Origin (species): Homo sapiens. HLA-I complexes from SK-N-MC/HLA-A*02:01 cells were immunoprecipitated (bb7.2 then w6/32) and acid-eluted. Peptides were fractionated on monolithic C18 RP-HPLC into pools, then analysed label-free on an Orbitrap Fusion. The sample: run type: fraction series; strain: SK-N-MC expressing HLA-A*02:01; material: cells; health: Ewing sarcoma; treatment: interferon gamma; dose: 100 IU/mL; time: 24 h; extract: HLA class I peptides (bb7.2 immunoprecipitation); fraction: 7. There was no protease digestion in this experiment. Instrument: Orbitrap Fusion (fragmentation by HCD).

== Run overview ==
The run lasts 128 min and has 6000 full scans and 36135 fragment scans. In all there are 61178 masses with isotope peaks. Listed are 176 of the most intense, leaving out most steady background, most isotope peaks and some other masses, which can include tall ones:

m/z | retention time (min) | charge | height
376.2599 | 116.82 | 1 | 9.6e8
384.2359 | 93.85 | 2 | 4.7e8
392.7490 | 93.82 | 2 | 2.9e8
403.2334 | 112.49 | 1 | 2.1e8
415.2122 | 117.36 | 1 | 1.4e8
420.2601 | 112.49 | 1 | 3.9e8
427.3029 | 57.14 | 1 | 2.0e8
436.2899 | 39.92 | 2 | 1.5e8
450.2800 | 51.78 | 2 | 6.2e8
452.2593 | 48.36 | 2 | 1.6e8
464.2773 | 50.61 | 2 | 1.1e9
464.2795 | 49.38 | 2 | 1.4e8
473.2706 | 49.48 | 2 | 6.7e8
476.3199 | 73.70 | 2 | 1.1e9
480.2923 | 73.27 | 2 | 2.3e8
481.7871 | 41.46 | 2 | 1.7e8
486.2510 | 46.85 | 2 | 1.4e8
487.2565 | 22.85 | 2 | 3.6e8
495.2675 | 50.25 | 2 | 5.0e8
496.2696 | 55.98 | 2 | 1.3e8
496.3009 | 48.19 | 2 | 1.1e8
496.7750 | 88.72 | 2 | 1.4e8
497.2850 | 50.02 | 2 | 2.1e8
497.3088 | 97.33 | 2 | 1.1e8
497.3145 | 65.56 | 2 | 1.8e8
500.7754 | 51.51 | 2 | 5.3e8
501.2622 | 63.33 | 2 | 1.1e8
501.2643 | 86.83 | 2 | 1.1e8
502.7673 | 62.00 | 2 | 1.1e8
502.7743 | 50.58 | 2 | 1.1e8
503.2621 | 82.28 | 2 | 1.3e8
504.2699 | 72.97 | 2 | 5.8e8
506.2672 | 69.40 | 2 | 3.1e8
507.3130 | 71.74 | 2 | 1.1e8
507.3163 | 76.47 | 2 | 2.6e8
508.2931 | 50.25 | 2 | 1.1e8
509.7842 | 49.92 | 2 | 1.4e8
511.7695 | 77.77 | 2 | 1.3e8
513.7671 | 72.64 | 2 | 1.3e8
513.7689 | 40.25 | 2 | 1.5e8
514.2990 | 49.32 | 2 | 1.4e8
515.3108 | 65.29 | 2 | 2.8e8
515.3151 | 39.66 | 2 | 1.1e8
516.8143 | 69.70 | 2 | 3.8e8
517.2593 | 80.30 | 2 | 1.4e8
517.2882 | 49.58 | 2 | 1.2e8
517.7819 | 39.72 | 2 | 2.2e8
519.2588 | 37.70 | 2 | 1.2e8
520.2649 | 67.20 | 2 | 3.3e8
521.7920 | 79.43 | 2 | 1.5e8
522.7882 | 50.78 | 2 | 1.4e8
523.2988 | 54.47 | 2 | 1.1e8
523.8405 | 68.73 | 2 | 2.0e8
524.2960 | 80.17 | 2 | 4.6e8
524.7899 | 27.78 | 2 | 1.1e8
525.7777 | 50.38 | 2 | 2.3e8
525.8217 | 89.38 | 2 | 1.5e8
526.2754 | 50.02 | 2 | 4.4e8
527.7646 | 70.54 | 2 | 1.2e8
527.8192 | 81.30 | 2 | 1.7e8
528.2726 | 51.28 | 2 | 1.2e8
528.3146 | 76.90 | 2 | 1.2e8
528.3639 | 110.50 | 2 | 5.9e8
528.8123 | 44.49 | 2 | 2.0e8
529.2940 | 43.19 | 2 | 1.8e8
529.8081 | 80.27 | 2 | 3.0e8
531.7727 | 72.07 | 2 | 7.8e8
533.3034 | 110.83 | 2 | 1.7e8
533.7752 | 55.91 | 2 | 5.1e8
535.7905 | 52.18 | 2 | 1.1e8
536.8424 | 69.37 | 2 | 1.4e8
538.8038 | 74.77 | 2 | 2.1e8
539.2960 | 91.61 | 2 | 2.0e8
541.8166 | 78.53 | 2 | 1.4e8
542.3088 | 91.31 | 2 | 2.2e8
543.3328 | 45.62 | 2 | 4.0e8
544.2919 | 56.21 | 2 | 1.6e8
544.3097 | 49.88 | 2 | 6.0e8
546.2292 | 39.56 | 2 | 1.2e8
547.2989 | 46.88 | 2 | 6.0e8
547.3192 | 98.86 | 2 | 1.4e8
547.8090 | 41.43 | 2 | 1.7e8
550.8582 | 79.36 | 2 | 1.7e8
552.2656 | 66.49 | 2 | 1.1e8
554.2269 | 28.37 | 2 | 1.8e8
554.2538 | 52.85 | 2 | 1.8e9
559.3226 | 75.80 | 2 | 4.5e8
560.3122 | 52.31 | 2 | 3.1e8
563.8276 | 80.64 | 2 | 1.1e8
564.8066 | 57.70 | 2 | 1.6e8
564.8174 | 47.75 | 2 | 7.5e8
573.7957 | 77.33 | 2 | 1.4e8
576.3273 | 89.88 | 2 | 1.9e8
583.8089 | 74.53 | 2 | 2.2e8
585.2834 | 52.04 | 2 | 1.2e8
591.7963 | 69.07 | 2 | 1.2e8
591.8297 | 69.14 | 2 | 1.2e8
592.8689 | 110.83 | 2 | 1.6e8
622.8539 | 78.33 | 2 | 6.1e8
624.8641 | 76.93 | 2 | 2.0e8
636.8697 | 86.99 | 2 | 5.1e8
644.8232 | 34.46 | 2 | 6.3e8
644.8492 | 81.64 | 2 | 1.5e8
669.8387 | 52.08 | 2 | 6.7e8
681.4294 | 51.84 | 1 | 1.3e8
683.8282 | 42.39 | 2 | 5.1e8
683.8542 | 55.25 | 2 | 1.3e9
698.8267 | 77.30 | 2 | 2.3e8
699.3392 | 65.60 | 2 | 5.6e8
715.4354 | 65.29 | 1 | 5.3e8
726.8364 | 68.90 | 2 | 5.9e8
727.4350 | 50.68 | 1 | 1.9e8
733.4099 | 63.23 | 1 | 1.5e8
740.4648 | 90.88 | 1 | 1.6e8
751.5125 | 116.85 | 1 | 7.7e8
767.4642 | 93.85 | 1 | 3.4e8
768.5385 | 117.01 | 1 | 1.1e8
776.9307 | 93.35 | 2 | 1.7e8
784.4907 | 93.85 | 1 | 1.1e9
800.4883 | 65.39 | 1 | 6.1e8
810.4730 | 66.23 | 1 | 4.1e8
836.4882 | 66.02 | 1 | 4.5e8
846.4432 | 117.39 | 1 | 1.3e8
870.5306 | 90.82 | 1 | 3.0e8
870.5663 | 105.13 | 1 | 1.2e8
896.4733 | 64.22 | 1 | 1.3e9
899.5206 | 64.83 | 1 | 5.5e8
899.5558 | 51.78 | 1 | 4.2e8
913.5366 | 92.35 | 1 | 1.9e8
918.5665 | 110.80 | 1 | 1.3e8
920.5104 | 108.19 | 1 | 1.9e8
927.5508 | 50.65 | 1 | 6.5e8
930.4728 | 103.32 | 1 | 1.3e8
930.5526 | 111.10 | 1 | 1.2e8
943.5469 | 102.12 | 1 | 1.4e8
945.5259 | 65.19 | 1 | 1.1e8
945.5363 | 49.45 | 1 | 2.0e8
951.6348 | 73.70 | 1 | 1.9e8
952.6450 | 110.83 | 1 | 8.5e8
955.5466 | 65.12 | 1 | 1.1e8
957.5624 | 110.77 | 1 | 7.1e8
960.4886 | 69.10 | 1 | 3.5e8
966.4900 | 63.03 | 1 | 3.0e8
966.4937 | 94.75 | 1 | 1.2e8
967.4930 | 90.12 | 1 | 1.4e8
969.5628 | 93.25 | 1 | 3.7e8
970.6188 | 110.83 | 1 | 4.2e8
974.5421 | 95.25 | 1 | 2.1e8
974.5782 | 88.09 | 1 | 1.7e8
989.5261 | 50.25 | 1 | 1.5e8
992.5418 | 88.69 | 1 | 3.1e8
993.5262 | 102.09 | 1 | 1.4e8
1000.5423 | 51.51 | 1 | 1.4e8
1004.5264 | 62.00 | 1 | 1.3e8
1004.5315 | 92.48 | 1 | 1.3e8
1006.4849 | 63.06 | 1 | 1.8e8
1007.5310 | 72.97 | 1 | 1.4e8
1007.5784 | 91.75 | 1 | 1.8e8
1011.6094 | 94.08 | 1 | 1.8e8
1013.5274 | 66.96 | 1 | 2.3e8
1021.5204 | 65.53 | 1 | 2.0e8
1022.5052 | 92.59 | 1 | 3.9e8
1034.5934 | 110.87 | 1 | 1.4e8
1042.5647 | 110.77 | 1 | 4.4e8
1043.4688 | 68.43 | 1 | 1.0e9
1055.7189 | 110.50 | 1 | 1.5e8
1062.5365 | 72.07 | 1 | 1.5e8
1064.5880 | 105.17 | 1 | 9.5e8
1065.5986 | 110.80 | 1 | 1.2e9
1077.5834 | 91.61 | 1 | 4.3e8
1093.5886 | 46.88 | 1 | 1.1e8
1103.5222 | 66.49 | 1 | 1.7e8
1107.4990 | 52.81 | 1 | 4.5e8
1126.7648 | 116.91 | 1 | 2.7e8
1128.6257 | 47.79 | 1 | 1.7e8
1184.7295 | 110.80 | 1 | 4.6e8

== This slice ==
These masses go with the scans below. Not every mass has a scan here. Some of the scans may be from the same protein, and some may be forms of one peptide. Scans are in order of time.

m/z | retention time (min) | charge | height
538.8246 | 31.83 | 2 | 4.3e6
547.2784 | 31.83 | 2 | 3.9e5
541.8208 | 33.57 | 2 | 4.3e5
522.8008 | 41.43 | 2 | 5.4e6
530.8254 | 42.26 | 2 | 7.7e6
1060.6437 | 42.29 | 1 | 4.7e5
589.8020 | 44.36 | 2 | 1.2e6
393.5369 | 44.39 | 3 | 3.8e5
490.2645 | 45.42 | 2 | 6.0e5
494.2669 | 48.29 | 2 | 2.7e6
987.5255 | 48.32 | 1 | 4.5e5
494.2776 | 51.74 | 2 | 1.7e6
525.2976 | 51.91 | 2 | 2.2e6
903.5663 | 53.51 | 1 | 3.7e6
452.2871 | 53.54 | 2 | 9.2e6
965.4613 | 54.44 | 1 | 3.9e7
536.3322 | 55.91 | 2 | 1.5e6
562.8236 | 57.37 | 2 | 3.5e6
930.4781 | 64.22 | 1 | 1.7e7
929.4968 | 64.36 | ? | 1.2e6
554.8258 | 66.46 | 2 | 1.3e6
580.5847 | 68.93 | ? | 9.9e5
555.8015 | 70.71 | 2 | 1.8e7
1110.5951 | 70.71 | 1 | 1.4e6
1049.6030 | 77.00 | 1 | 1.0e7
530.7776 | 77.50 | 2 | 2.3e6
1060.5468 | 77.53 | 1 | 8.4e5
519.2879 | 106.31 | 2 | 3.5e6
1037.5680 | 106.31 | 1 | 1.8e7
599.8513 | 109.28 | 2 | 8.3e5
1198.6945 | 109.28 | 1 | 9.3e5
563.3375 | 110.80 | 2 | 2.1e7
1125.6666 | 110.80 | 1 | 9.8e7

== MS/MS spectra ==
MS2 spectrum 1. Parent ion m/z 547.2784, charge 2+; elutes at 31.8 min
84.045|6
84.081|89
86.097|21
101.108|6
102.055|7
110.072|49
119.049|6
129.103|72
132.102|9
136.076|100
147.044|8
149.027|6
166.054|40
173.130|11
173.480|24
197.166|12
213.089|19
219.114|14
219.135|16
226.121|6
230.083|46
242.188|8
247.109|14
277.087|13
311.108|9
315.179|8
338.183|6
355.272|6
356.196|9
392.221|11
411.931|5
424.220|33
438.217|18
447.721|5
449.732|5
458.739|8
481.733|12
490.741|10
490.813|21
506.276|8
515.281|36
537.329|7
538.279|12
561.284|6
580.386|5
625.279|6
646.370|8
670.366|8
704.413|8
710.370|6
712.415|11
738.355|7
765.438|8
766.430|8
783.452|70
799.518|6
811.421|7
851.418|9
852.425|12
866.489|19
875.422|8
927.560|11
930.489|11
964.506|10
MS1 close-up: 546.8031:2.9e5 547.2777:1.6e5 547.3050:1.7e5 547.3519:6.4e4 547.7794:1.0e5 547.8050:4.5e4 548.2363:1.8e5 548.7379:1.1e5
Proposed peptide: YM(+15.99)ASRLHSL - very strong
Source protein: F-box/LRR-repeat protein 12 (FBXL12, Q9NXK8)
Identified fragments: 86.097 imm. L/I, 110.072 imm. H, 132.102 y1, 136.076 imm. Y, 219.135 y2, 247.109 b2-CH4SO, 311.108 b2, 315.179 int. ASR, 338.183 y3-H2O, 356.196 y3, 438.217 b7^2, 481.733 b8^2, 515.281 parent-CH4SO^2, 538.279 parent-H2O^2, 561.284 b5-CH4SO, 625.279 b5, 712.415 y6, 765.438 y7-H2O, 766.430 y7-NH3, 783.452 y7, 811.421 b7-CH4SO, 866.489 y8-CH4SO, 875.422 b7, 930.489 y8
Probably co-isolated: KLIKDVTEM(+15.99), charge 2, m/z 546.80; its peaks: 166.054 y1, 242.188 b2, 355.272 b3, 851.418 y7, 927.560 b8, 964.506 y8

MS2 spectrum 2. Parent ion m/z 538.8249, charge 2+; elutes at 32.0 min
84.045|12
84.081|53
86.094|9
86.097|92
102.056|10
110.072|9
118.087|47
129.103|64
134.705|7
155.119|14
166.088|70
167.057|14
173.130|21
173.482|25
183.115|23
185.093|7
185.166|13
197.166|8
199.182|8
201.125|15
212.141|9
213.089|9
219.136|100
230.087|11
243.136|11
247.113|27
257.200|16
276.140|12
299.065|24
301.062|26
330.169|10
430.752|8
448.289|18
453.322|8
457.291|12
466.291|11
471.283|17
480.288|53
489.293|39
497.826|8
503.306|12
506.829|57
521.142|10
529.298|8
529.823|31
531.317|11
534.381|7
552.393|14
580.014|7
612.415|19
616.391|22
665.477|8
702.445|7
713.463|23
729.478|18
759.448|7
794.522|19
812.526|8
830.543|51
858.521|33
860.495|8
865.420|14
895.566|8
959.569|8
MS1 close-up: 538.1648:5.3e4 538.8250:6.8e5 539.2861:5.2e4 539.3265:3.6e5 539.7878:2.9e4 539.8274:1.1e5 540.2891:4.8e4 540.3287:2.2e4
Proposed peptide: VM(+15.99)KKIIETV - very strong
Source protein: Ubiquitin-like-conjugating enzyme ATG3 (ATG3, Q9NT62)
Identified fragments: 84.045 imm. E-H2O, 84.081 imm. K-NH3, 86.097 imm. L/I, 102.056 imm. E, 118.087 y1, 183.115 b2-CH4SO, 201.125 y2-H2O, 219.136 y2, 243.136 int. IE, 247.113 b2, 257.200 int. KK, 276.140 int. M(+15.99)K, 330.169 y3-H2O, 457.291 y8-CH4SO^2, 471.283 b8-H2O^2, 480.288 b8^2, 489.293 y8^2, 503.306 b4, 506.829 parent-CH4SO^2, 529.823 parent-H2O^2, 552.393 b5-CH4SO, 616.391 b5, 665.477 b6-CH4SO, 702.445 y6, 729.478 b6, 794.522 b7-CH4SO, 812.526 y7-H2O, 830.543 y7, 858.521 b7, 895.566 b8-CH4SO, 959.569 b8

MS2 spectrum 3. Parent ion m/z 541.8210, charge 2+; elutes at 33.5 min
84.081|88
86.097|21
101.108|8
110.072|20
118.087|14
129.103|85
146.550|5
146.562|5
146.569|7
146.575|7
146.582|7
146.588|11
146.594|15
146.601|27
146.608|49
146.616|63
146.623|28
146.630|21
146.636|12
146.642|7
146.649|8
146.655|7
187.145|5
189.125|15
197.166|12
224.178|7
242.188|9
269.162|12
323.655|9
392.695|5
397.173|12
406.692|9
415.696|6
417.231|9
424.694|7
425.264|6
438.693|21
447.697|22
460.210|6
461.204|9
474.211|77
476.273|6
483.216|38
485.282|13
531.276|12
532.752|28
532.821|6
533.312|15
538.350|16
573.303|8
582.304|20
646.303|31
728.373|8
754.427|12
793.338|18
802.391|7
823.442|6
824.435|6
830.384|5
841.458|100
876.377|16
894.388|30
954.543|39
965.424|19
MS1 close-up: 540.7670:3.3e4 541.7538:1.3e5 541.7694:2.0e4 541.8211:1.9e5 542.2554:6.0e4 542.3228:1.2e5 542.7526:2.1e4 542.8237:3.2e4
Proposed peptide: KLSSEIRHL - very strong
Source protein: Something about silencing protein 10 (UTP3, Q9NQZ2)
Identified fragments: 84.081 imm. K-NH3, 86.097 imm. L/I, 101.108 a1, 110.072 imm. H, 224.178 b2-H2O, 242.188 b2, 269.162 y2, 425.264 y3, 476.273 b8^2, 532.821 parent-H2O^2, 533.312 parent-NH3^2, 538.350 y4, 754.427 y6, 823.442 y7-H2O, 824.435 y7-NH3, 841.458 y7, 954.543 y8

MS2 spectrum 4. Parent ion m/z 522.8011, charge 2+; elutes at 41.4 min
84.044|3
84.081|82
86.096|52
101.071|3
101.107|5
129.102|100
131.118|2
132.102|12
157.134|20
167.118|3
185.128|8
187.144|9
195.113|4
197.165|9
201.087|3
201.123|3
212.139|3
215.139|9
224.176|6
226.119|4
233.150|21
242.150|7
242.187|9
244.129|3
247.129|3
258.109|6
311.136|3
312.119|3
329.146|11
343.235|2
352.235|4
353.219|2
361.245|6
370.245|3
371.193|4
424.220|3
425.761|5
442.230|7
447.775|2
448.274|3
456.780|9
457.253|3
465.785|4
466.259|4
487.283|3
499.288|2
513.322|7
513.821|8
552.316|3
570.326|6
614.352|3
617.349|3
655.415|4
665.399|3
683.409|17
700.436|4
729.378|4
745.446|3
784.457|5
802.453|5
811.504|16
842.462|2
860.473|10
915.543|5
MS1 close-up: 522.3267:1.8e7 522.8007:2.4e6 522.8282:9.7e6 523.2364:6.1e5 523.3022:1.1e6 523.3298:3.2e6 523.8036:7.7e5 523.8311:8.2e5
Proposed peptide: ALDKKLEDI - strong
Source protein: Syntaxin-binding protein 2 (STXBP2, Q15833)
Identified fragments: 84.044 imm. E-H2O, 84.081 imm. K-NH3, 86.096 imm. L/I, 101.107 imm. K, 132.102 y1, 157.134 a2, 167.118 b2-H2O, 185.128 b2, 247.129 y2, 457.253 b8^2, 487.283 y8^2, 617.349 y5, 745.446 y6, 842.462 y7-H2O, 860.473 y7
Probably co-isolated: KLQEALKTI, charge 2, m/z 522.33; its peaks: 233.150 y2, 242.187 b2, 361.245 y3, 370.245 b3, 499.288 b4, 570.326 b5, 683.409 b6, 811.504 b7

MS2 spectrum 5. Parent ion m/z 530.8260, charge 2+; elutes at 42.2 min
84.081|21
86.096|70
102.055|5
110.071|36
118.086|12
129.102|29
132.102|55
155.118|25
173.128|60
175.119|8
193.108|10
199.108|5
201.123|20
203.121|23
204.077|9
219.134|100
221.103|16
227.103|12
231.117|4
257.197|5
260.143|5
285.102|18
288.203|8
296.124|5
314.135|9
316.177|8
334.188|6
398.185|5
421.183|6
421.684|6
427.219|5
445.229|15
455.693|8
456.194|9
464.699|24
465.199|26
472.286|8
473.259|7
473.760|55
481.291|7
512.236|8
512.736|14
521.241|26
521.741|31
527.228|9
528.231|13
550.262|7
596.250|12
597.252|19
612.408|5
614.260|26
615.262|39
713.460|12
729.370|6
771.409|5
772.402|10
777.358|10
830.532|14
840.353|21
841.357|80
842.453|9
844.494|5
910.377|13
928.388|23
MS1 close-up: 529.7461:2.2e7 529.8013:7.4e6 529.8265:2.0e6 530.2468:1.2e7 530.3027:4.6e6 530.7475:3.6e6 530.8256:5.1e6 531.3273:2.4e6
Relative to scan 2, the neutral mass is about 16.00 Da lighter. Recurring here: that scan's y1, y2 and y7. Shifted by that mass, divided by the ion's charge: scan 2's b2 to 231.117, b8^2 to 472.286, y8^2 to 481.291.
Proposed peptide: VMKKIIETV - strong
Source protein: Ubiquitin-like-conjugating enzyme ATG3 (ATG3, Q9NT62)
Identified fragments: 84.081 imm. K-NH3, 86.096 imm. L/I, 102.055 imm. E, 118.086 y1, 201.123 y2-H2O, 203.121 a2, 219.134 y2, 231.117 b2, 472.286 b8^2, 481.291 y8^2, 830.532 y7

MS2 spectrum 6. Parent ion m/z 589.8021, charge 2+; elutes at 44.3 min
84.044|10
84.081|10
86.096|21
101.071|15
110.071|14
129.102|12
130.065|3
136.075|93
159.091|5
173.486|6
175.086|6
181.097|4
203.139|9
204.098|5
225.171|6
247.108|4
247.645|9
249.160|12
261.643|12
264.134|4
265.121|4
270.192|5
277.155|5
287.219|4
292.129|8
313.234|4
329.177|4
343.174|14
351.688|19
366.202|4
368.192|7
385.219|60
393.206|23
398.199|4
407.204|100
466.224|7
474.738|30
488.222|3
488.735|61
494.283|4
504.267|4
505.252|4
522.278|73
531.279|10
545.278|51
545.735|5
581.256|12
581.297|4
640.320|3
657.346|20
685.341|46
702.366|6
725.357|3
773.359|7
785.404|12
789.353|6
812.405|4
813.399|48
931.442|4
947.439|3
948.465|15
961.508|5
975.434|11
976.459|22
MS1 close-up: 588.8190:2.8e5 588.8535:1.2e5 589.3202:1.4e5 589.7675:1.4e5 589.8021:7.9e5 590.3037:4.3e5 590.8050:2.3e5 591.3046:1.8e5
Proposed peptide: RLDHYQYLA - very strong
Source protein: Bridge-like lipid transfer protein family member 3A (BLTP3A, Q6BDS2)
Identified fragments: 84.044 imm. Q-NH3, 86.096 imm. L/I, 101.071 imm. Q, 110.071 imm. H, 136.075 imm. Y, 203.139 y2, 249.160 int. YL-CO, 261.643 b4^2, 264.134 int. YQ-CO, 270.192 b2, 277.155 int. YL, 292.129 int. YQ, 343.174 b5^2, 366.202 y3, 368.192 b3-NH3, 385.219 b3, 398.199 b6-H2O^2, 407.204 b6^2, 488.735 b7^2, 494.283 a4, 504.267 b4-H2O, 505.252 b4-NH3, 522.278 b4, 545.278 b8^2, 657.346 a5, 685.341 b5, 785.404 a6, 813.399 b6, 948.465 a7, 976.459 b7

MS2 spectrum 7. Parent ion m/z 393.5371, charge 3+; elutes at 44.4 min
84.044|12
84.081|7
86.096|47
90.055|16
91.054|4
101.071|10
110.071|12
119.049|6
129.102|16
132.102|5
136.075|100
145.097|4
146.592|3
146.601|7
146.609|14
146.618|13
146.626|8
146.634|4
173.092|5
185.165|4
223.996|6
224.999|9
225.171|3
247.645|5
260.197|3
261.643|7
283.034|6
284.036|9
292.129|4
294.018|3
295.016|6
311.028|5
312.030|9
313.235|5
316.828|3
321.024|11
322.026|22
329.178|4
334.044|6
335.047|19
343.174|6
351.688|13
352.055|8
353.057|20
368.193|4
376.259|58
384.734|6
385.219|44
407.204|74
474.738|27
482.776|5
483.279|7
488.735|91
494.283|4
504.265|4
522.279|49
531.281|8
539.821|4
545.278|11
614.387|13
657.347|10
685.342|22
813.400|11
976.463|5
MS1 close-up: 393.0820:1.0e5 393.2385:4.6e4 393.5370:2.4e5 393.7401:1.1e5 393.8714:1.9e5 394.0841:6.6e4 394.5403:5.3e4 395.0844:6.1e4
The same neutral mass as scan 6, at another charge and at about the same time. Recurring here: that scan's b4^2, b5, b5^2, b6, b6^2, b7, b7^2 and b8^2.
Proposed peptide: RLDHYQYLA - very strong
Source protein: Bridge-like lipid transfer protein family member 3A (BLTP3A, Q6BDS2)
Identified fragments: 84.044 imm. Q-NH3, 86.096 imm. L/I, 90.055 y1, 101.071 imm. Q, 110.071 imm. H, 136.075 imm. Y, 261.643 b4^2, 292.129 int. YQ, 343.174 b5^2, 368.193 b3-NH3, 385.219 b3, 407.204 b6^2, 488.735 b7^2, 494.283 a4, 504.265 b4-H2O, 522.279 b4, 545.278 b8^2, 657.347 a5, 685.342 b5, 813.400 b6, 976.463 b7

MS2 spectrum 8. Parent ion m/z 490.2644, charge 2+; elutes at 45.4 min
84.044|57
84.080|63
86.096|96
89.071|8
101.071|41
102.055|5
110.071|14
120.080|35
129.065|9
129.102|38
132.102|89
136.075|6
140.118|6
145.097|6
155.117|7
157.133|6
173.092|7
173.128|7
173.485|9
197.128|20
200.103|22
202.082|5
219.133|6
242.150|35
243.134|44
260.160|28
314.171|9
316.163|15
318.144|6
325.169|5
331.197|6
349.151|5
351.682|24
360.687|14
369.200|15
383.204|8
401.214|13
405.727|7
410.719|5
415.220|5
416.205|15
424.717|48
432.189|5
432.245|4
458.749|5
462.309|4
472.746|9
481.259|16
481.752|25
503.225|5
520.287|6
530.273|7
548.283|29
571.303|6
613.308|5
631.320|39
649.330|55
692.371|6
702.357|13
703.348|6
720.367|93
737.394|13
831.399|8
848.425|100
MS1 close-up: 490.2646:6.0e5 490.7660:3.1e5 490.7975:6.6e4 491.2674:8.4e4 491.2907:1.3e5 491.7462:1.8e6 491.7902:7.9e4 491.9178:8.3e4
Proposed peptide: KANSFTAQL - very strong
Source protein: Chemerin-like receptor 2 (CMKLR2, P46091)
Identified fragments: 84.044 imm. Q-NH3, 84.080 imm. K-NH3, 86.096 imm. L/I, 101.071 imm. Q, 120.080 imm. F, 132.102 y1, 145.097 int. TA-CO, 173.092 int. TA, 200.103 int. AQ, 202.082 int. NS, 242.150 y2-H2O, 243.134 y2-NH3, 260.160 y2, 314.171 y3-NH3, 316.163 b6-H2O^2, 325.169 b6^2, 331.197 y3, 349.151 int. NSF, 351.682 b7-H2O^2, 360.687 b7^2, 383.204 b4-H2O, 401.214 b4, 415.220 y4-NH3, 416.205 b8-NH3^2, 424.717 b8^2, 432.245 y4, 481.259 parent-H2O^2, 481.752 parent-NH3^2, 520.287 a5, 530.273 b5-H2O, 548.283 b5, 631.320 b6-H2O, 649.330 b6, 692.371 a7, 702.357 b7-H2O, 720.367 b7, 831.399 b8-NH3, 848.425 b8

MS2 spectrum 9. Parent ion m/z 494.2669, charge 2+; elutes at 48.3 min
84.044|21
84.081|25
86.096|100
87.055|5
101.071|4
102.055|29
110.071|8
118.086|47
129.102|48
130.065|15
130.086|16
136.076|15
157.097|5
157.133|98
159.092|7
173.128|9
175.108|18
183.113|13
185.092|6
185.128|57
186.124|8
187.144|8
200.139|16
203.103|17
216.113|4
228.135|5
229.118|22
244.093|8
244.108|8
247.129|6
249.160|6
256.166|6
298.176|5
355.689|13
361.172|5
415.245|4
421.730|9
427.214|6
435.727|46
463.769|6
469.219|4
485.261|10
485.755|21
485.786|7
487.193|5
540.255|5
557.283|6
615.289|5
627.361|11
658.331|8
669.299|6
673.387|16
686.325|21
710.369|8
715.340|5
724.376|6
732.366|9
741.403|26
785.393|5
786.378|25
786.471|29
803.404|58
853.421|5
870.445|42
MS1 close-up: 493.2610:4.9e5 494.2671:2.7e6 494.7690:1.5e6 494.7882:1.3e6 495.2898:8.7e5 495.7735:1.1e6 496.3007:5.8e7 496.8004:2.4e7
Proposed peptide: ALAKGWNEV - very strong
Source protein: Something about silencing protein 10 (UTP3, Q9NQZ2)
Identified fragments: 84.044 imm. E-H2O, 84.081 imm. K-NH3, 86.096 imm. L/I, 87.055 imm. N, 102.055 imm. E, 118.086 y1, 157.133 a2, 159.092 imm. W, 185.128 b2, 186.124 int. KG, 200.139 int. AK, 216.113 int. GW-CO, 229.118 y2-H2O, 244.093 int. NE, 244.108 int. GW, 247.129 y2, 256.166 b3, 361.172 y3, 427.214 b8-NH3^2, 435.727 b8^2, 485.261 parent-H2O^2, 485.755 parent-NH3^2, 487.193 int. GWNE, 627.361 b6, 715.340 y6-NH3, 724.376 b7-NH3, 732.366 y6, 741.403 b7, 785.393 y7-H2O, 786.378 y7-NH3, 803.404 y7, 853.421 b8-NH3, 870.445 b8

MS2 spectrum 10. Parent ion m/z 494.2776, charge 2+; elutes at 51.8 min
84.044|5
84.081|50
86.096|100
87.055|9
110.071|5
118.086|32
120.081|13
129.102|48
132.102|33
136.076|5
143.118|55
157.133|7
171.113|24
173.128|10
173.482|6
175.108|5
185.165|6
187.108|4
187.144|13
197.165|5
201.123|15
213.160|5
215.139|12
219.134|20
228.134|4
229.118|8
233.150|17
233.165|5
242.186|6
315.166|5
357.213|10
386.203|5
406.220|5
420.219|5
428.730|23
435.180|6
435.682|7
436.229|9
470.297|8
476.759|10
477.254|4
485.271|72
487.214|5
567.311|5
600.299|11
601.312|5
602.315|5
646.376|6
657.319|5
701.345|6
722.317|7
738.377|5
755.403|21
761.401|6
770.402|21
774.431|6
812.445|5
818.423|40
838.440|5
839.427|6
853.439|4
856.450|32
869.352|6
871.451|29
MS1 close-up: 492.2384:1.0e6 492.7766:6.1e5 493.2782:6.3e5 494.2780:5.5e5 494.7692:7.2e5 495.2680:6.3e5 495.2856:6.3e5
Proposed peptide: KLDLNGNTL - very strong
Source protein: Ran GTPase-activating protein 1 (RANGAP1, P46060)
Identified fragments: 84.081 imm. K-NH3, 86.096 imm. L/I, 87.055 imm. N, 132.102 y1, 215.139 y2-H2O, 233.150 y2, 242.186 b2, 357.213 b3, 386.203 y4-H2O, 420.219 b8-NH3^2, 428.730 b8^2, 470.297 b4, 485.271 parent-H2O^2, 567.311 b5-NH3, 738.377 b7-NH3, 755.403 b7, 838.440 b8-H2O, 839.427 b8-NH3, 856.450 b8

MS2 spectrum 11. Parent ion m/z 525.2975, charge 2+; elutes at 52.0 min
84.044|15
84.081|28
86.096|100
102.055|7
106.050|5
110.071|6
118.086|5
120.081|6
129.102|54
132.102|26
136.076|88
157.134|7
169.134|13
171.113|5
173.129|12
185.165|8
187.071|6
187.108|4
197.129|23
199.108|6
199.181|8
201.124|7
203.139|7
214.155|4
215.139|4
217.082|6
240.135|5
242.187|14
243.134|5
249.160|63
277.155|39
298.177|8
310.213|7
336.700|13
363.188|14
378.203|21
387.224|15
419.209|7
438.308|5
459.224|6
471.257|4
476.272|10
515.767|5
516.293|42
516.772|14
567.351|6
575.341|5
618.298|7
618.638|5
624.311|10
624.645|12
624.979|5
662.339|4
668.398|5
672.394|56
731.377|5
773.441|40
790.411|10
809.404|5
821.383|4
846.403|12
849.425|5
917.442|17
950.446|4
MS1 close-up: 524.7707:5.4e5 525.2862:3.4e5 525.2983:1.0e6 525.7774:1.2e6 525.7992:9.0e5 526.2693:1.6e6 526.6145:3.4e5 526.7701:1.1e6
Proposed peptide: YLTPVLKES - very strong
Source protein: Ubiquitin-like-conjugating enzyme ATG3 (ATG3, Q9NT62)
Identified fragments: 84.044 imm. E-H2O, 84.081 imm. K-NH3, 86.096 imm. L/I, 102.055 imm. E, 106.050 y1, 136.076 imm. Y, 169.134 int. PV-CO, 171.113 int. TP-CO, 197.129 int. PV, 199.108 int. TP, 215.139 int. LT, 217.082 y2-H2O, 242.187 int. LK, 249.160 a2, 277.155 b2, 298.177 int. TPV, 310.213 int. PVL, 336.700 y6^2, 363.188 y3, 378.203 b3, 387.224 y7^2, 438.308 int. PVLK, 476.272 y4, 516.293 parent-H2O^2, 567.351 int. PVLKE, 575.341 y5, 672.394 y6, 773.441 y7

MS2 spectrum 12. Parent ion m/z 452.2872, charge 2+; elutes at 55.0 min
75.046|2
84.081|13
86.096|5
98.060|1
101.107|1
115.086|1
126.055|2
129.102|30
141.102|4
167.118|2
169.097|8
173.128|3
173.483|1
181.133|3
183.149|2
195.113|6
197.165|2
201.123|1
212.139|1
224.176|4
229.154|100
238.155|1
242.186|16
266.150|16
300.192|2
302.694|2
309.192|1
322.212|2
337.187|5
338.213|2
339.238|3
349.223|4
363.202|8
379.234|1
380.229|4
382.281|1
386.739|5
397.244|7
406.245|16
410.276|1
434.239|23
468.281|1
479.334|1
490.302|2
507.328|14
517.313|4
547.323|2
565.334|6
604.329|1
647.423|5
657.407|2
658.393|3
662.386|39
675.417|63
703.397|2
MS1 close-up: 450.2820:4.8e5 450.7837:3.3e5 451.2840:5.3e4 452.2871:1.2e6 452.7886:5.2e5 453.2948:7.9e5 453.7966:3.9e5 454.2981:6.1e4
Proposed peptide: KLPPAPAPL - very strong
Source protein: Cyclic AMP-dependent transcription factor ATF-5 (ATF5, Q9Y2D1)
Identified fragments: 84.081 imm. K-NH3, 86.096 imm. L/I, 101.107 a1, 141.102 int. PA-CO, 167.118 int. PP-CO, 169.097 int. PA, 195.113 int. PP, 224.176 b2-H2O, 229.154 y2, 242.186 b2, 266.150 int. PPA, 300.192 y3, 302.694 b6^2, 322.212 b3-NH3, 337.187 int. PAPA, 338.213 b7^2, 339.238 b3, 363.202 int. PPAP, 379.234 y4-H2O, 386.739 b8^2, 397.244 y4, 434.239 int. PPAPA, 468.281 y5, 479.334 a5, 490.302 b5-NH3, 507.328 b5, 565.334 y6, 647.423 a7, 657.407 b7-H2O, 658.393 b7-NH3, 662.386 y7, 675.417 b7

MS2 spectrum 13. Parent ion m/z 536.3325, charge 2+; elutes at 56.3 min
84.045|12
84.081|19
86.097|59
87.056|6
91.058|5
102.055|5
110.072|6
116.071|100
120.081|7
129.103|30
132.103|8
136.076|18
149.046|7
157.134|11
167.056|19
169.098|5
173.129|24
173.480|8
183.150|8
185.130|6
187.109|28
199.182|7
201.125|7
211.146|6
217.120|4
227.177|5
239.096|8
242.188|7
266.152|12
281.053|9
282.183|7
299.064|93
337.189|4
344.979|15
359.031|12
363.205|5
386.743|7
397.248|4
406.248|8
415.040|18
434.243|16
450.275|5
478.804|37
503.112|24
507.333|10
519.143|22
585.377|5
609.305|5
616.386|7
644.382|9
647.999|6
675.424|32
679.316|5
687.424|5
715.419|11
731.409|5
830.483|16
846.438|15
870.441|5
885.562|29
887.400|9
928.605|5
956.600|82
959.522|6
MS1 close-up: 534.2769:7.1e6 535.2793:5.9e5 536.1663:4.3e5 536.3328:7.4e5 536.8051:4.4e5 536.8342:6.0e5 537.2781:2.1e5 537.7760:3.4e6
Compared with scan 12, the neutral mass is about 168.09 Da heavier. The peaks in common include scan 12's b2, b5, b7 and b8^2. Shifted by that mass: scan 12's y2 to 397.248 (y4 here), y7 to 830.483 (y9 here).
Proposed peptide: KLPPAPAPLAP - strong
Source protein: Cyclic AMP-dependent transcription factor ATF-5 (ATF5, Q9Y2D1)
Identified fragments: 84.081 imm. K-NH3, 86.097 imm. L/I, 116.071 y1, 157.134 int. LA-CO, 169.098 y2-H2O, 183.150 int. LP-CO, 185.130 int. LA, 187.109 y2, 211.146 int. LP, 242.188 b2, 266.152 int. PPA, 282.183 y3-H2O, 337.189 int. PAPA, 363.205 int. PPAP, 386.743 b8^2, 397.248 y4, 434.243 int. PPAPA, 450.275 int. PAPLA, 478.804 b10^2, 507.333 b5, 675.424 b7, 830.483 y9, 885.562 b9, 928.605 a10, 956.600 b10

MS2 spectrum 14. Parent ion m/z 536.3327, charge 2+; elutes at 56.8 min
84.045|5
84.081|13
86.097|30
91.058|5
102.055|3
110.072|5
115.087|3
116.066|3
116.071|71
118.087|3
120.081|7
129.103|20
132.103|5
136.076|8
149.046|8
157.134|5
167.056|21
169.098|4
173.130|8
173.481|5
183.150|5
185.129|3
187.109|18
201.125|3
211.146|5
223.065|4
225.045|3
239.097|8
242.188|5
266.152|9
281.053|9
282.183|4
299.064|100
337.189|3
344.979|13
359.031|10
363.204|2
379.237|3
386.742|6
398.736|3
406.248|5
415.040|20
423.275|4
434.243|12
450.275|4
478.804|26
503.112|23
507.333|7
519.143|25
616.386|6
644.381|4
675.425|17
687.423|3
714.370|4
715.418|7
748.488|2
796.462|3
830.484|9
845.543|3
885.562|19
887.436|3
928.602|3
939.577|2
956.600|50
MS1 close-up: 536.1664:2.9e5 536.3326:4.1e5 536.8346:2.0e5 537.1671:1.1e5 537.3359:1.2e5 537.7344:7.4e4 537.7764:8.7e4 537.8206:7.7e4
Same precursor as scan 13. Recurring here: that scan's b7, b8^2, b9, b10, b10^2, y1, y2 and y9.
Proposed peptide: KLPPAPAPLAP - very strong
Source protein: Cyclic AMP-dependent transcription factor ATF-5 (ATF5, Q9Y2D1)
Identified fragments: 84.081 imm. K-NH3, 86.097 imm. L/I, 116.071 y1, 169.098 y2-H2O, 187.109 y2, 242.188 b2, 266.152 int. PPA, 282.183 y3-H2O, 337.189 int. PAPA, 363.204 int. PPAP, 379.237 y4-H2O, 386.742 b8^2, 434.243 int. PPAPA, 450.275 int. PAPLA, 478.804 b10^2, 507.333 b5, 675.425 b7, 830.484 y9, 885.562 b9, 928.602 a10, 939.577 b10-NH3, 956.600 b10

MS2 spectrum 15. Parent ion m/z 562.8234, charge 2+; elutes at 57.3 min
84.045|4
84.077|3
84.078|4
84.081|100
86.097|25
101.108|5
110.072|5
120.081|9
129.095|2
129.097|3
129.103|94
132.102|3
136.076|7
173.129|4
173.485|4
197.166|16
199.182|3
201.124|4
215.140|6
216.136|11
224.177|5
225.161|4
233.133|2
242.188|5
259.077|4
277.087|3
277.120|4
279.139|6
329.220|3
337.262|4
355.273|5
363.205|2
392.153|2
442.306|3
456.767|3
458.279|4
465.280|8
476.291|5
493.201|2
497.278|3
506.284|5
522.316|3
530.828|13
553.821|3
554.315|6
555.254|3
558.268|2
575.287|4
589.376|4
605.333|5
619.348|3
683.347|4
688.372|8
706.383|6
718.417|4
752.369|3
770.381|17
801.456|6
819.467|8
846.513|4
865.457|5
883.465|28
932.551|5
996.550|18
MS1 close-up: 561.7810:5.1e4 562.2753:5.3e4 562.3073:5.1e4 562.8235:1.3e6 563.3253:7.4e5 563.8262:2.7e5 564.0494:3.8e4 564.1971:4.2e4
Proposed peptide: KLLSKFEM(+15.99)I - very strong
Source protein: Rho-associated protein kinase 1 (ROCK1, Q13464) (or a close relative)
Identified fragments: 84.045 imm. E-H2O, 84.081 imm. K-NH3, 86.097 imm. L/I, 101.108 a1, 120.081 imm. F, 132.102 y1, 215.140 y2-CH4SO, 224.177 b2-H2O, 225.161 b2-NH3, 242.188 b2, 279.139 y2, 329.220 int. LSK, 337.262 b3-H2O, 355.273 b3, 363.205 int. SKF, 442.306 b4, 476.291 int. LSKF, 497.278 b8^2, 530.828 parent-CH4SO^2, 553.821 parent-H2O^2, 554.315 parent-NH3^2, 555.254 y4, 619.348 y5-CH4SO, 683.347 y5, 706.383 y6-CH4SO, 752.369 y6-H2O, 770.381 y6, 819.467 y7-CH4SO, 846.513 b7, 865.457 y7-H2O, 883.465 y7, 932.551 y8-CH4SO, 996.550 y8

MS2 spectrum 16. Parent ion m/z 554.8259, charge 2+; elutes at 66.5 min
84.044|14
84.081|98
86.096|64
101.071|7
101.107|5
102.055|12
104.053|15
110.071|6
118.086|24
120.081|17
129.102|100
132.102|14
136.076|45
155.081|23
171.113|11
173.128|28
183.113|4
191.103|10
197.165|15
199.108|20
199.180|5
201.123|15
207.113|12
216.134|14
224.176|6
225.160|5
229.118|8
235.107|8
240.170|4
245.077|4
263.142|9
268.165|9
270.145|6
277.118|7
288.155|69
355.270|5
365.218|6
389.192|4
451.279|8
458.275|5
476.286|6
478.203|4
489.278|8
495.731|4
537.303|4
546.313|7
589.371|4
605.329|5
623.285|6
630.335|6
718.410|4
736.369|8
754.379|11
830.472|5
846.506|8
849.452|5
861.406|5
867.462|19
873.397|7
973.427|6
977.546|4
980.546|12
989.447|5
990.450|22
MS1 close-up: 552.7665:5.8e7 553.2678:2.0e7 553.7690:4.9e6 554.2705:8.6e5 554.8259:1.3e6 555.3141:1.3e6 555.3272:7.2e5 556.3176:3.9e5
Compared with scan 15, this peptide measures about 15.99 Da lighter. The peaks in common include scan 15's b3, b7 and y1. Shifted by that mass, divided by the ion's charge: scan 15's b8^2 to 489.278, y2 to 263.142, y6 to 754.379, y7 to 867.462, y8 to 980.546.
Proposed peptide: KLLSKFEMI - very strong
Source protein: Rho-associated protein kinase 1 (ROCK1, Q13464) (or a close relative)
Identified fragments: 84.044 imm. E-H2O, 84.081 imm. K-NH3, 86.096 imm. L/I, 101.107 a1, 102.055 imm. E, 104.053 imm. M, 120.081 imm. F, 132.102 y1, 224.176 b2-H2O, 225.160 b2-NH3, 263.142 y2, 355.270 b3, 476.286 int. LSKF, 489.278 b8^2, 546.313 parent-NH3^2, 736.369 y6-H2O, 754.379 y6, 846.506 b7, 849.452 y7-H2O, 867.462 y7, 977.546 b8, 980.546 y8

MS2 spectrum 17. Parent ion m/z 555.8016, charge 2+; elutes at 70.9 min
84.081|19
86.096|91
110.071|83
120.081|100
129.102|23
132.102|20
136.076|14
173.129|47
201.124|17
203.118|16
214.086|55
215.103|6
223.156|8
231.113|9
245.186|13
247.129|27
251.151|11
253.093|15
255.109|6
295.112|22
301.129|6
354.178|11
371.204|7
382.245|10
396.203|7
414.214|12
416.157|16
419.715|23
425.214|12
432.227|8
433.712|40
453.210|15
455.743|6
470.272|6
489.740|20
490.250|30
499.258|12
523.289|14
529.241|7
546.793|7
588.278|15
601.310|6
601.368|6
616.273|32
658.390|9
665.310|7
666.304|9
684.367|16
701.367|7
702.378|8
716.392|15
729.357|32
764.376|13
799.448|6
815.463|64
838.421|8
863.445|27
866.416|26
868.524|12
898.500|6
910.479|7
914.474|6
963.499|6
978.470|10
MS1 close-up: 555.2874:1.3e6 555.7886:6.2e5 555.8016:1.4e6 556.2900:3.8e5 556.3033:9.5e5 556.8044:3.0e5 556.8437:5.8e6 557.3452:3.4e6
Proposed peptide: SLDHYIHLI - very strong
Source protein: Chemerin-like receptor 2 (CMKLR2, P46091)
Identified fragments: 86.096 imm. L/I, 110.071 imm. H, 132.102 y1, 136.076 imm. Y, 173.129 a2, 201.124 b2, 223.156 int. IH-CO, 245.186 y2, 251.151 int. IH, 253.093 int. DH, 301.129 int. HY, 382.245 y3, 414.214 int. HYI, 416.157 int. DHY, 425.214 a4, 433.712 b7^2, 453.210 b4, 455.743 y7^2, 490.250 b8^2, 529.241 int. LDHY, 546.793 parent-H2O^2, 588.278 a5, 616.273 b5, 658.390 y5, 701.367 a6, 729.357 b6, 838.421 a7, 866.416 b7, 910.479 y7
Probably co-isolated: FM(+15.99)VDRVVDL, charge 2, m/z 555.29; its peaks: 247.129 y2, 295.112 b2, 601.368 y5, 665.310 b5, 716.392 y6, 764.376 b6, 815.463 y7, 863.445 b7, 978.470 b8

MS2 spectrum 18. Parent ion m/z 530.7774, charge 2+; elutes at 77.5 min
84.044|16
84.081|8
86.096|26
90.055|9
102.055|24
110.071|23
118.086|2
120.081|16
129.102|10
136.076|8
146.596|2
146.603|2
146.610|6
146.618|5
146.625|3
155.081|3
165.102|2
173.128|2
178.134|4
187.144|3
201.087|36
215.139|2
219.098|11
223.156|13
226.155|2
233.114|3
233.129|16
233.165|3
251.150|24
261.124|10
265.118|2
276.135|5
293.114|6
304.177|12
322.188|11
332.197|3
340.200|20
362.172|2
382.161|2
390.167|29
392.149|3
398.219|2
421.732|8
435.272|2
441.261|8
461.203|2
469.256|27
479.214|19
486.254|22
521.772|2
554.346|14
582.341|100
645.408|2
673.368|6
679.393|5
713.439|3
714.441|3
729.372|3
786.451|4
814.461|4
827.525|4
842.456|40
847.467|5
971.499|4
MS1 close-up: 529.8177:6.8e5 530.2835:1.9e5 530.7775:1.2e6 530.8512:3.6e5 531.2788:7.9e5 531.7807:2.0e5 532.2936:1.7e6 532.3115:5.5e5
Proposed peptide: HLAFLPYEA - very strong
Source protein: Syntaxin-binding protein 2 (STXBP2, Q15833)
Identified fragments: 84.044 imm. E-H2O, 86.096 imm. L/I, 90.055 y1, 102.055 imm. E, 110.071 imm. H, 120.081 imm. F, 136.076 imm. Y, 201.087 y2-H2O, 219.098 y2, 223.156 a2, 233.129 int. PY-CO, 251.150 b2, 261.124 int. PY, 265.118 int. YE-CO, 293.114 int. YE, 304.177 b3-H2O, 322.188 b3, 332.197 int. LAF, 340.200 b6^2, 382.161 y3, 390.167 int. PYE, 421.732 b7^2, 441.261 a4, 461.203 y4-H2O, 469.256 b4, 479.214 y4, 486.254 b8^2, 521.772 parent-H2O^2, 554.346 a5, 582.341 b5, 679.393 b6, 814.461 a7, 842.456 b7, 971.499 b8

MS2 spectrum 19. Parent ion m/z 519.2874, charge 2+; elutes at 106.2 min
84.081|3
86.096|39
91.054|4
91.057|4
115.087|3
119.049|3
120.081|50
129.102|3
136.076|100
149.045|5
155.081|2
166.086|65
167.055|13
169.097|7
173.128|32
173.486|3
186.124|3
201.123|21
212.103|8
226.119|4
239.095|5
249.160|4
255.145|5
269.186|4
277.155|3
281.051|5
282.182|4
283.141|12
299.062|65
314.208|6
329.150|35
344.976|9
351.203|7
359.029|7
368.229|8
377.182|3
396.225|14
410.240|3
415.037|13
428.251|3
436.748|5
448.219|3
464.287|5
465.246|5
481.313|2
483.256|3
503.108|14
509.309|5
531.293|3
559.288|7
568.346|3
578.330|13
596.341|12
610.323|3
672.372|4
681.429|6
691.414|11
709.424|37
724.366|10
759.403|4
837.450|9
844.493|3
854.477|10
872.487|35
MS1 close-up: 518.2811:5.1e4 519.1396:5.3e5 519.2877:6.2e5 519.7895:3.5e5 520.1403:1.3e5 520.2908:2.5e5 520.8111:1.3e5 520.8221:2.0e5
Proposed peptide: SLIGGPALYF - very strong
Source protein: Chemerin-like receptor 2 (CMKLR2, P46091)
Identified fragments: 86.096 imm. L/I, 120.081 imm. F, 136.076 imm. Y, 155.081 int. GP, 166.086 y1, 169.097 int. PA, 173.128 a2, 201.123 b2, 212.103 int. GGP, 226.119 int. GPA, 249.160 int. LY-CO, 277.155 int. LY, 282.182 int. PAL, 283.141 int. GGPA, 314.208 b3, 329.150 y2, 410.240 b5-H2O, 428.251 b5, 568.346 a7, 578.330 b7-H2O, 596.341 b7, 610.323 y5, 681.429 a8, 691.414 b8-H2O, 709.424 b8, 724.366 y7, 837.450 y8, 844.493 a9, 854.477 b9-H2O, 872.487 b9

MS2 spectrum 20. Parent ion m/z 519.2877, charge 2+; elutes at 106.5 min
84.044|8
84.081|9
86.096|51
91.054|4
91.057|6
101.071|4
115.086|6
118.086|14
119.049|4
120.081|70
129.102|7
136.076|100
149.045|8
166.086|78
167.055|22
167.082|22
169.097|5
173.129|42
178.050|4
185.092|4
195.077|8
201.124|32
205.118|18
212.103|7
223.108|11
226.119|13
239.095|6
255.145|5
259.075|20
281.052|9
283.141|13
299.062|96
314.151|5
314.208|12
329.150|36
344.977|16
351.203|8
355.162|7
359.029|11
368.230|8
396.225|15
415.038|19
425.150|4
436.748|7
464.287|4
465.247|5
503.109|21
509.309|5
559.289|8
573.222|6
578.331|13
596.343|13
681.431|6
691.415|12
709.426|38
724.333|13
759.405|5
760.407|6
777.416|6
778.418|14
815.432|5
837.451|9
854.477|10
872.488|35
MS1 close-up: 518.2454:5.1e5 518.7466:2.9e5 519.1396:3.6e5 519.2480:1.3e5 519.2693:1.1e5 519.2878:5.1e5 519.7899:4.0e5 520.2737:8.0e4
Same precursor as scan 19 and at about the same time. Shared peaks include that scan's b2, b3, b7, b8, b9, y1, y2 and y8.
Proposed peptide: SLIGGPALYF - very strong
Source protein: Chemerin-like receptor 2 (CMKLR2, P46091)
Identified fragments: 86.096 imm. L/I, 120.081 imm. F, 136.076 imm. Y, 166.086 y1, 169.097 int. PA, 173.129 a2, 201.124 b2, 212.103 int. GGP, 226.119 int. GPA, 283.141 int. GGPA, 314.208 b3, 329.150 y2, 578.331 b7-H2O, 596.343 b7, 681.431 a8, 691.415 b8-H2O, 709.426 b8, 837.451 y8, 854.477 b9-H2O, 872.488 b9

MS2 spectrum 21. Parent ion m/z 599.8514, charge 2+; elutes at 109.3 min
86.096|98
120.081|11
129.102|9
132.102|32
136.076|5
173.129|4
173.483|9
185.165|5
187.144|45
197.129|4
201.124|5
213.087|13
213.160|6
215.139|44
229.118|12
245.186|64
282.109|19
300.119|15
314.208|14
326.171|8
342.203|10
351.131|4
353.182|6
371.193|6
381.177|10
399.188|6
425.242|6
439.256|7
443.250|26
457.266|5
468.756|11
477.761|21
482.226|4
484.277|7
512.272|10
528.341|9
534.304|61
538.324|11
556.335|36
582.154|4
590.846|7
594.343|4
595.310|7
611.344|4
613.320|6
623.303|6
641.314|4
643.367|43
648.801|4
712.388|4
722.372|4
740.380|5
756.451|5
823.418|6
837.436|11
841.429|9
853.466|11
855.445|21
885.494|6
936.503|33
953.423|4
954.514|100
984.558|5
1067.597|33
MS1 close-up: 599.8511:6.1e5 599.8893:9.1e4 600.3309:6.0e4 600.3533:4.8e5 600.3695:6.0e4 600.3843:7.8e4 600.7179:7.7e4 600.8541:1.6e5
Proposed peptide: TLVELPDSVLL - very strong
Source protein: F-box/LRR-repeat protein 12 (FBXL12, Q9NXK8)
Identified fragments: 86.096 imm. L/I, 132.102 y1, 185.165 int. LV-CO, 187.144 a2, 197.129 b2-H2O, 201.124 int. VE-CO, 213.087 int. PD, 213.160 int. LV, 215.139 b2, 229.118 int. VE, 245.186 y2, 282.109 int. PDS-H2O, 300.119 int. PDS, 314.208 b3, 326.171 int. LPD, 342.203 int. LVE, 399.188 int. PDSV, 425.242 b4-H2O, 439.256 int. VELP, 443.250 b4, 512.272 int. PDSVL, 528.341 a5, 538.324 b5-H2O, 556.335 b5, 590.846 parent-H2O^2, 643.367 y6, 756.451 y7, 837.436 b8-H2O, 855.445 b8, 885.494 y8, 936.503 b9-H2O, 954.514 b9, 984.558 y9, 1067.597 b10

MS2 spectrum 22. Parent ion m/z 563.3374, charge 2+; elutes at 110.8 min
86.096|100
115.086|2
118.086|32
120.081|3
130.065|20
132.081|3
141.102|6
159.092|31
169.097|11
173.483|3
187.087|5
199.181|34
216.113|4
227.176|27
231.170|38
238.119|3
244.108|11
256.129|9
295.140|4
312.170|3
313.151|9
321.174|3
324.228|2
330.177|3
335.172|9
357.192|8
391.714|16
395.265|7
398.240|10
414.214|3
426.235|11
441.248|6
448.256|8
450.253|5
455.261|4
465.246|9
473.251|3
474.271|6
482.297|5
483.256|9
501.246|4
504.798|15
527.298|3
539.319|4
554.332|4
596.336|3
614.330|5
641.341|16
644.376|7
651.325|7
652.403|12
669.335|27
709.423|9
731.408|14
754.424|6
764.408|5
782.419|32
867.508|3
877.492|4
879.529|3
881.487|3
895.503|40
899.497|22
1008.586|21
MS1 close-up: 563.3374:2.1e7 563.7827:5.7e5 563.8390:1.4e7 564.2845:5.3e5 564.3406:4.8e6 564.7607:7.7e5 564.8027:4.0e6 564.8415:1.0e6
Proposed peptide: LLPASGLGWLV - very strong
Source protein: Cyclic AMP-dependent transcription factor ATF-5 (ATF5, Q9Y2D1)
Identified fragments: 86.096 imm. L/I, 118.086 y1, 141.102 int. PA-CO, 159.092 imm. W, 169.097 int. PA, 199.181 a2, 216.113 int. GW-CO, 227.176 b2, 231.170 y2, 238.119 int. PAS-H2O, 244.108 int. GW, 256.129 int. PAS, 313.151 int. PASG, 324.228 b3, 357.192 int. LGW, 395.265 b4, 414.214 int. GLGW, 426.235 int. PASGL, 474.271 y4, 482.297 b5, 483.256 int. PASGLG, 539.319 b6, 554.332 parent-H2O^2, 644.376 y6, 652.403 b7, 709.423 b8, 731.408 y7, 867.508 a9, 877.492 b9-H2O, 881.487 y9-H2O, 895.503 b9, 899.497 y9, 1008.586 b10

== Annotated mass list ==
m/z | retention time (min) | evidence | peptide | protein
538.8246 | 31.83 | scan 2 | VM(+15.99)KKIIETV | ATG3
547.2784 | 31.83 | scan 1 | YM(+15.99)ASRLHSL | FBXL12
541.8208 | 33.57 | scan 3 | KLSSEIRHL | UTP3
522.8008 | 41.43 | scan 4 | ALDKKLEDI | STXBP2
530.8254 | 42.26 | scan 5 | VMKKIIETV | ATG3
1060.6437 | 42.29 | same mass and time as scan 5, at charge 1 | VMKKIIETV | ATG3
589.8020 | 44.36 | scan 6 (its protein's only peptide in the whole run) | RLDHYQYLA | BLTP3A (rests on one peptide)
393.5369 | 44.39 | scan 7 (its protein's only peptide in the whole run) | RLDHYQYLA | BLTP3A (rests on one peptide)
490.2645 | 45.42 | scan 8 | KANSFTAQL | CMKLR2
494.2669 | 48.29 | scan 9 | ALAKGWNEV | UTP3
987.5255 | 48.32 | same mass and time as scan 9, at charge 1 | ALAKGWNEV | UTP3
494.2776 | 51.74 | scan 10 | KLDLNGNTL | RANGAP1
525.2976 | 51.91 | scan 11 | YLTPVLKES | ATG3
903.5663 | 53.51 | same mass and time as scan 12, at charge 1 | KLPPAPAPL | ATF5
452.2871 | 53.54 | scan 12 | KLPPAPAPL | ATF5
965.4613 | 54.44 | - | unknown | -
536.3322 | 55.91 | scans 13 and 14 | KLPPAPAPLAP | ATF5
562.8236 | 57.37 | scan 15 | KLLSKFEM(+15.99)I | ROCK1 (or a close relative)
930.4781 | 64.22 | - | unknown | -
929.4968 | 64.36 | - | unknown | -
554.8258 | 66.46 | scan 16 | KLLSKFEMI | ROCK1 (or a close relative)
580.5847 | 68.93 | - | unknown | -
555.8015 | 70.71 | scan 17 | SLDHYIHLI | CMKLR2
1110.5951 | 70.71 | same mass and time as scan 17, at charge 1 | SLDHYIHLI | CMKLR2
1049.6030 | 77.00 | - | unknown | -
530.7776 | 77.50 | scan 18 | HLAFLPYEA | STXBP2
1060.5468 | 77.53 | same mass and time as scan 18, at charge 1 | HLAFLPYEA | STXBP2
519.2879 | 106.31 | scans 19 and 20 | SLIGGPALYF | CMKLR2
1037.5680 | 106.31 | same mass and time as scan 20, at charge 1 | SLIGGPALYF | CMKLR2
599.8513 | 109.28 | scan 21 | TLVELPDSVLL | FBXL12
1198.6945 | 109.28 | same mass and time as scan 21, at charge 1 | TLVELPDSVLL | FBXL12
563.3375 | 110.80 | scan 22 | LLPASGLGWLV | ATF5
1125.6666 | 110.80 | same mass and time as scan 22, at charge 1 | LLPASGLGWLV | ATF5

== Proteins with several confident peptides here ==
- Scans 1 and 21: 2 peptides of F-box/LRR-repeat protein 12 (FBXL12, Q9NXK8). These scans cover residues 3-13 and 66-74 of its 326 residues.
- Scans 2, 5 and 11: 2 peptides of Ubiquitin-like-conjugating enzyme ATG3 (ATG3, Q9NT62). These scans cover residues 18-26 and 269-277 of its 314 residues.
- Scans 3 and 9: 2 peptides of Something about silencing protein 10 (UTP3, Q9NQZ2). These scans cover residues 59-67 and 317-325 of its 479 residues.
- Scans 4 and 18: 2 peptides of Syntaxin-binding protein 2 (STXBP2, Q15833). These scans cover residues 134-142 and 582-590 of its 593 residues.
- Scans 8, 17, 19 and 20: 3 peptides of Chemerin-like receptor 2 (CMKLR2, P46091). These scans cover residues 111-119, 132-140 and 166-175 of its 355 residues.
- Scans 12, 13, 14 and 22: 3 peptides of Cyclic AMP-dependent transcription factor ATF-5 (ATF5, Q9Y2D1). These scans cover residues 15-25 and 29-39 of its 282 residues.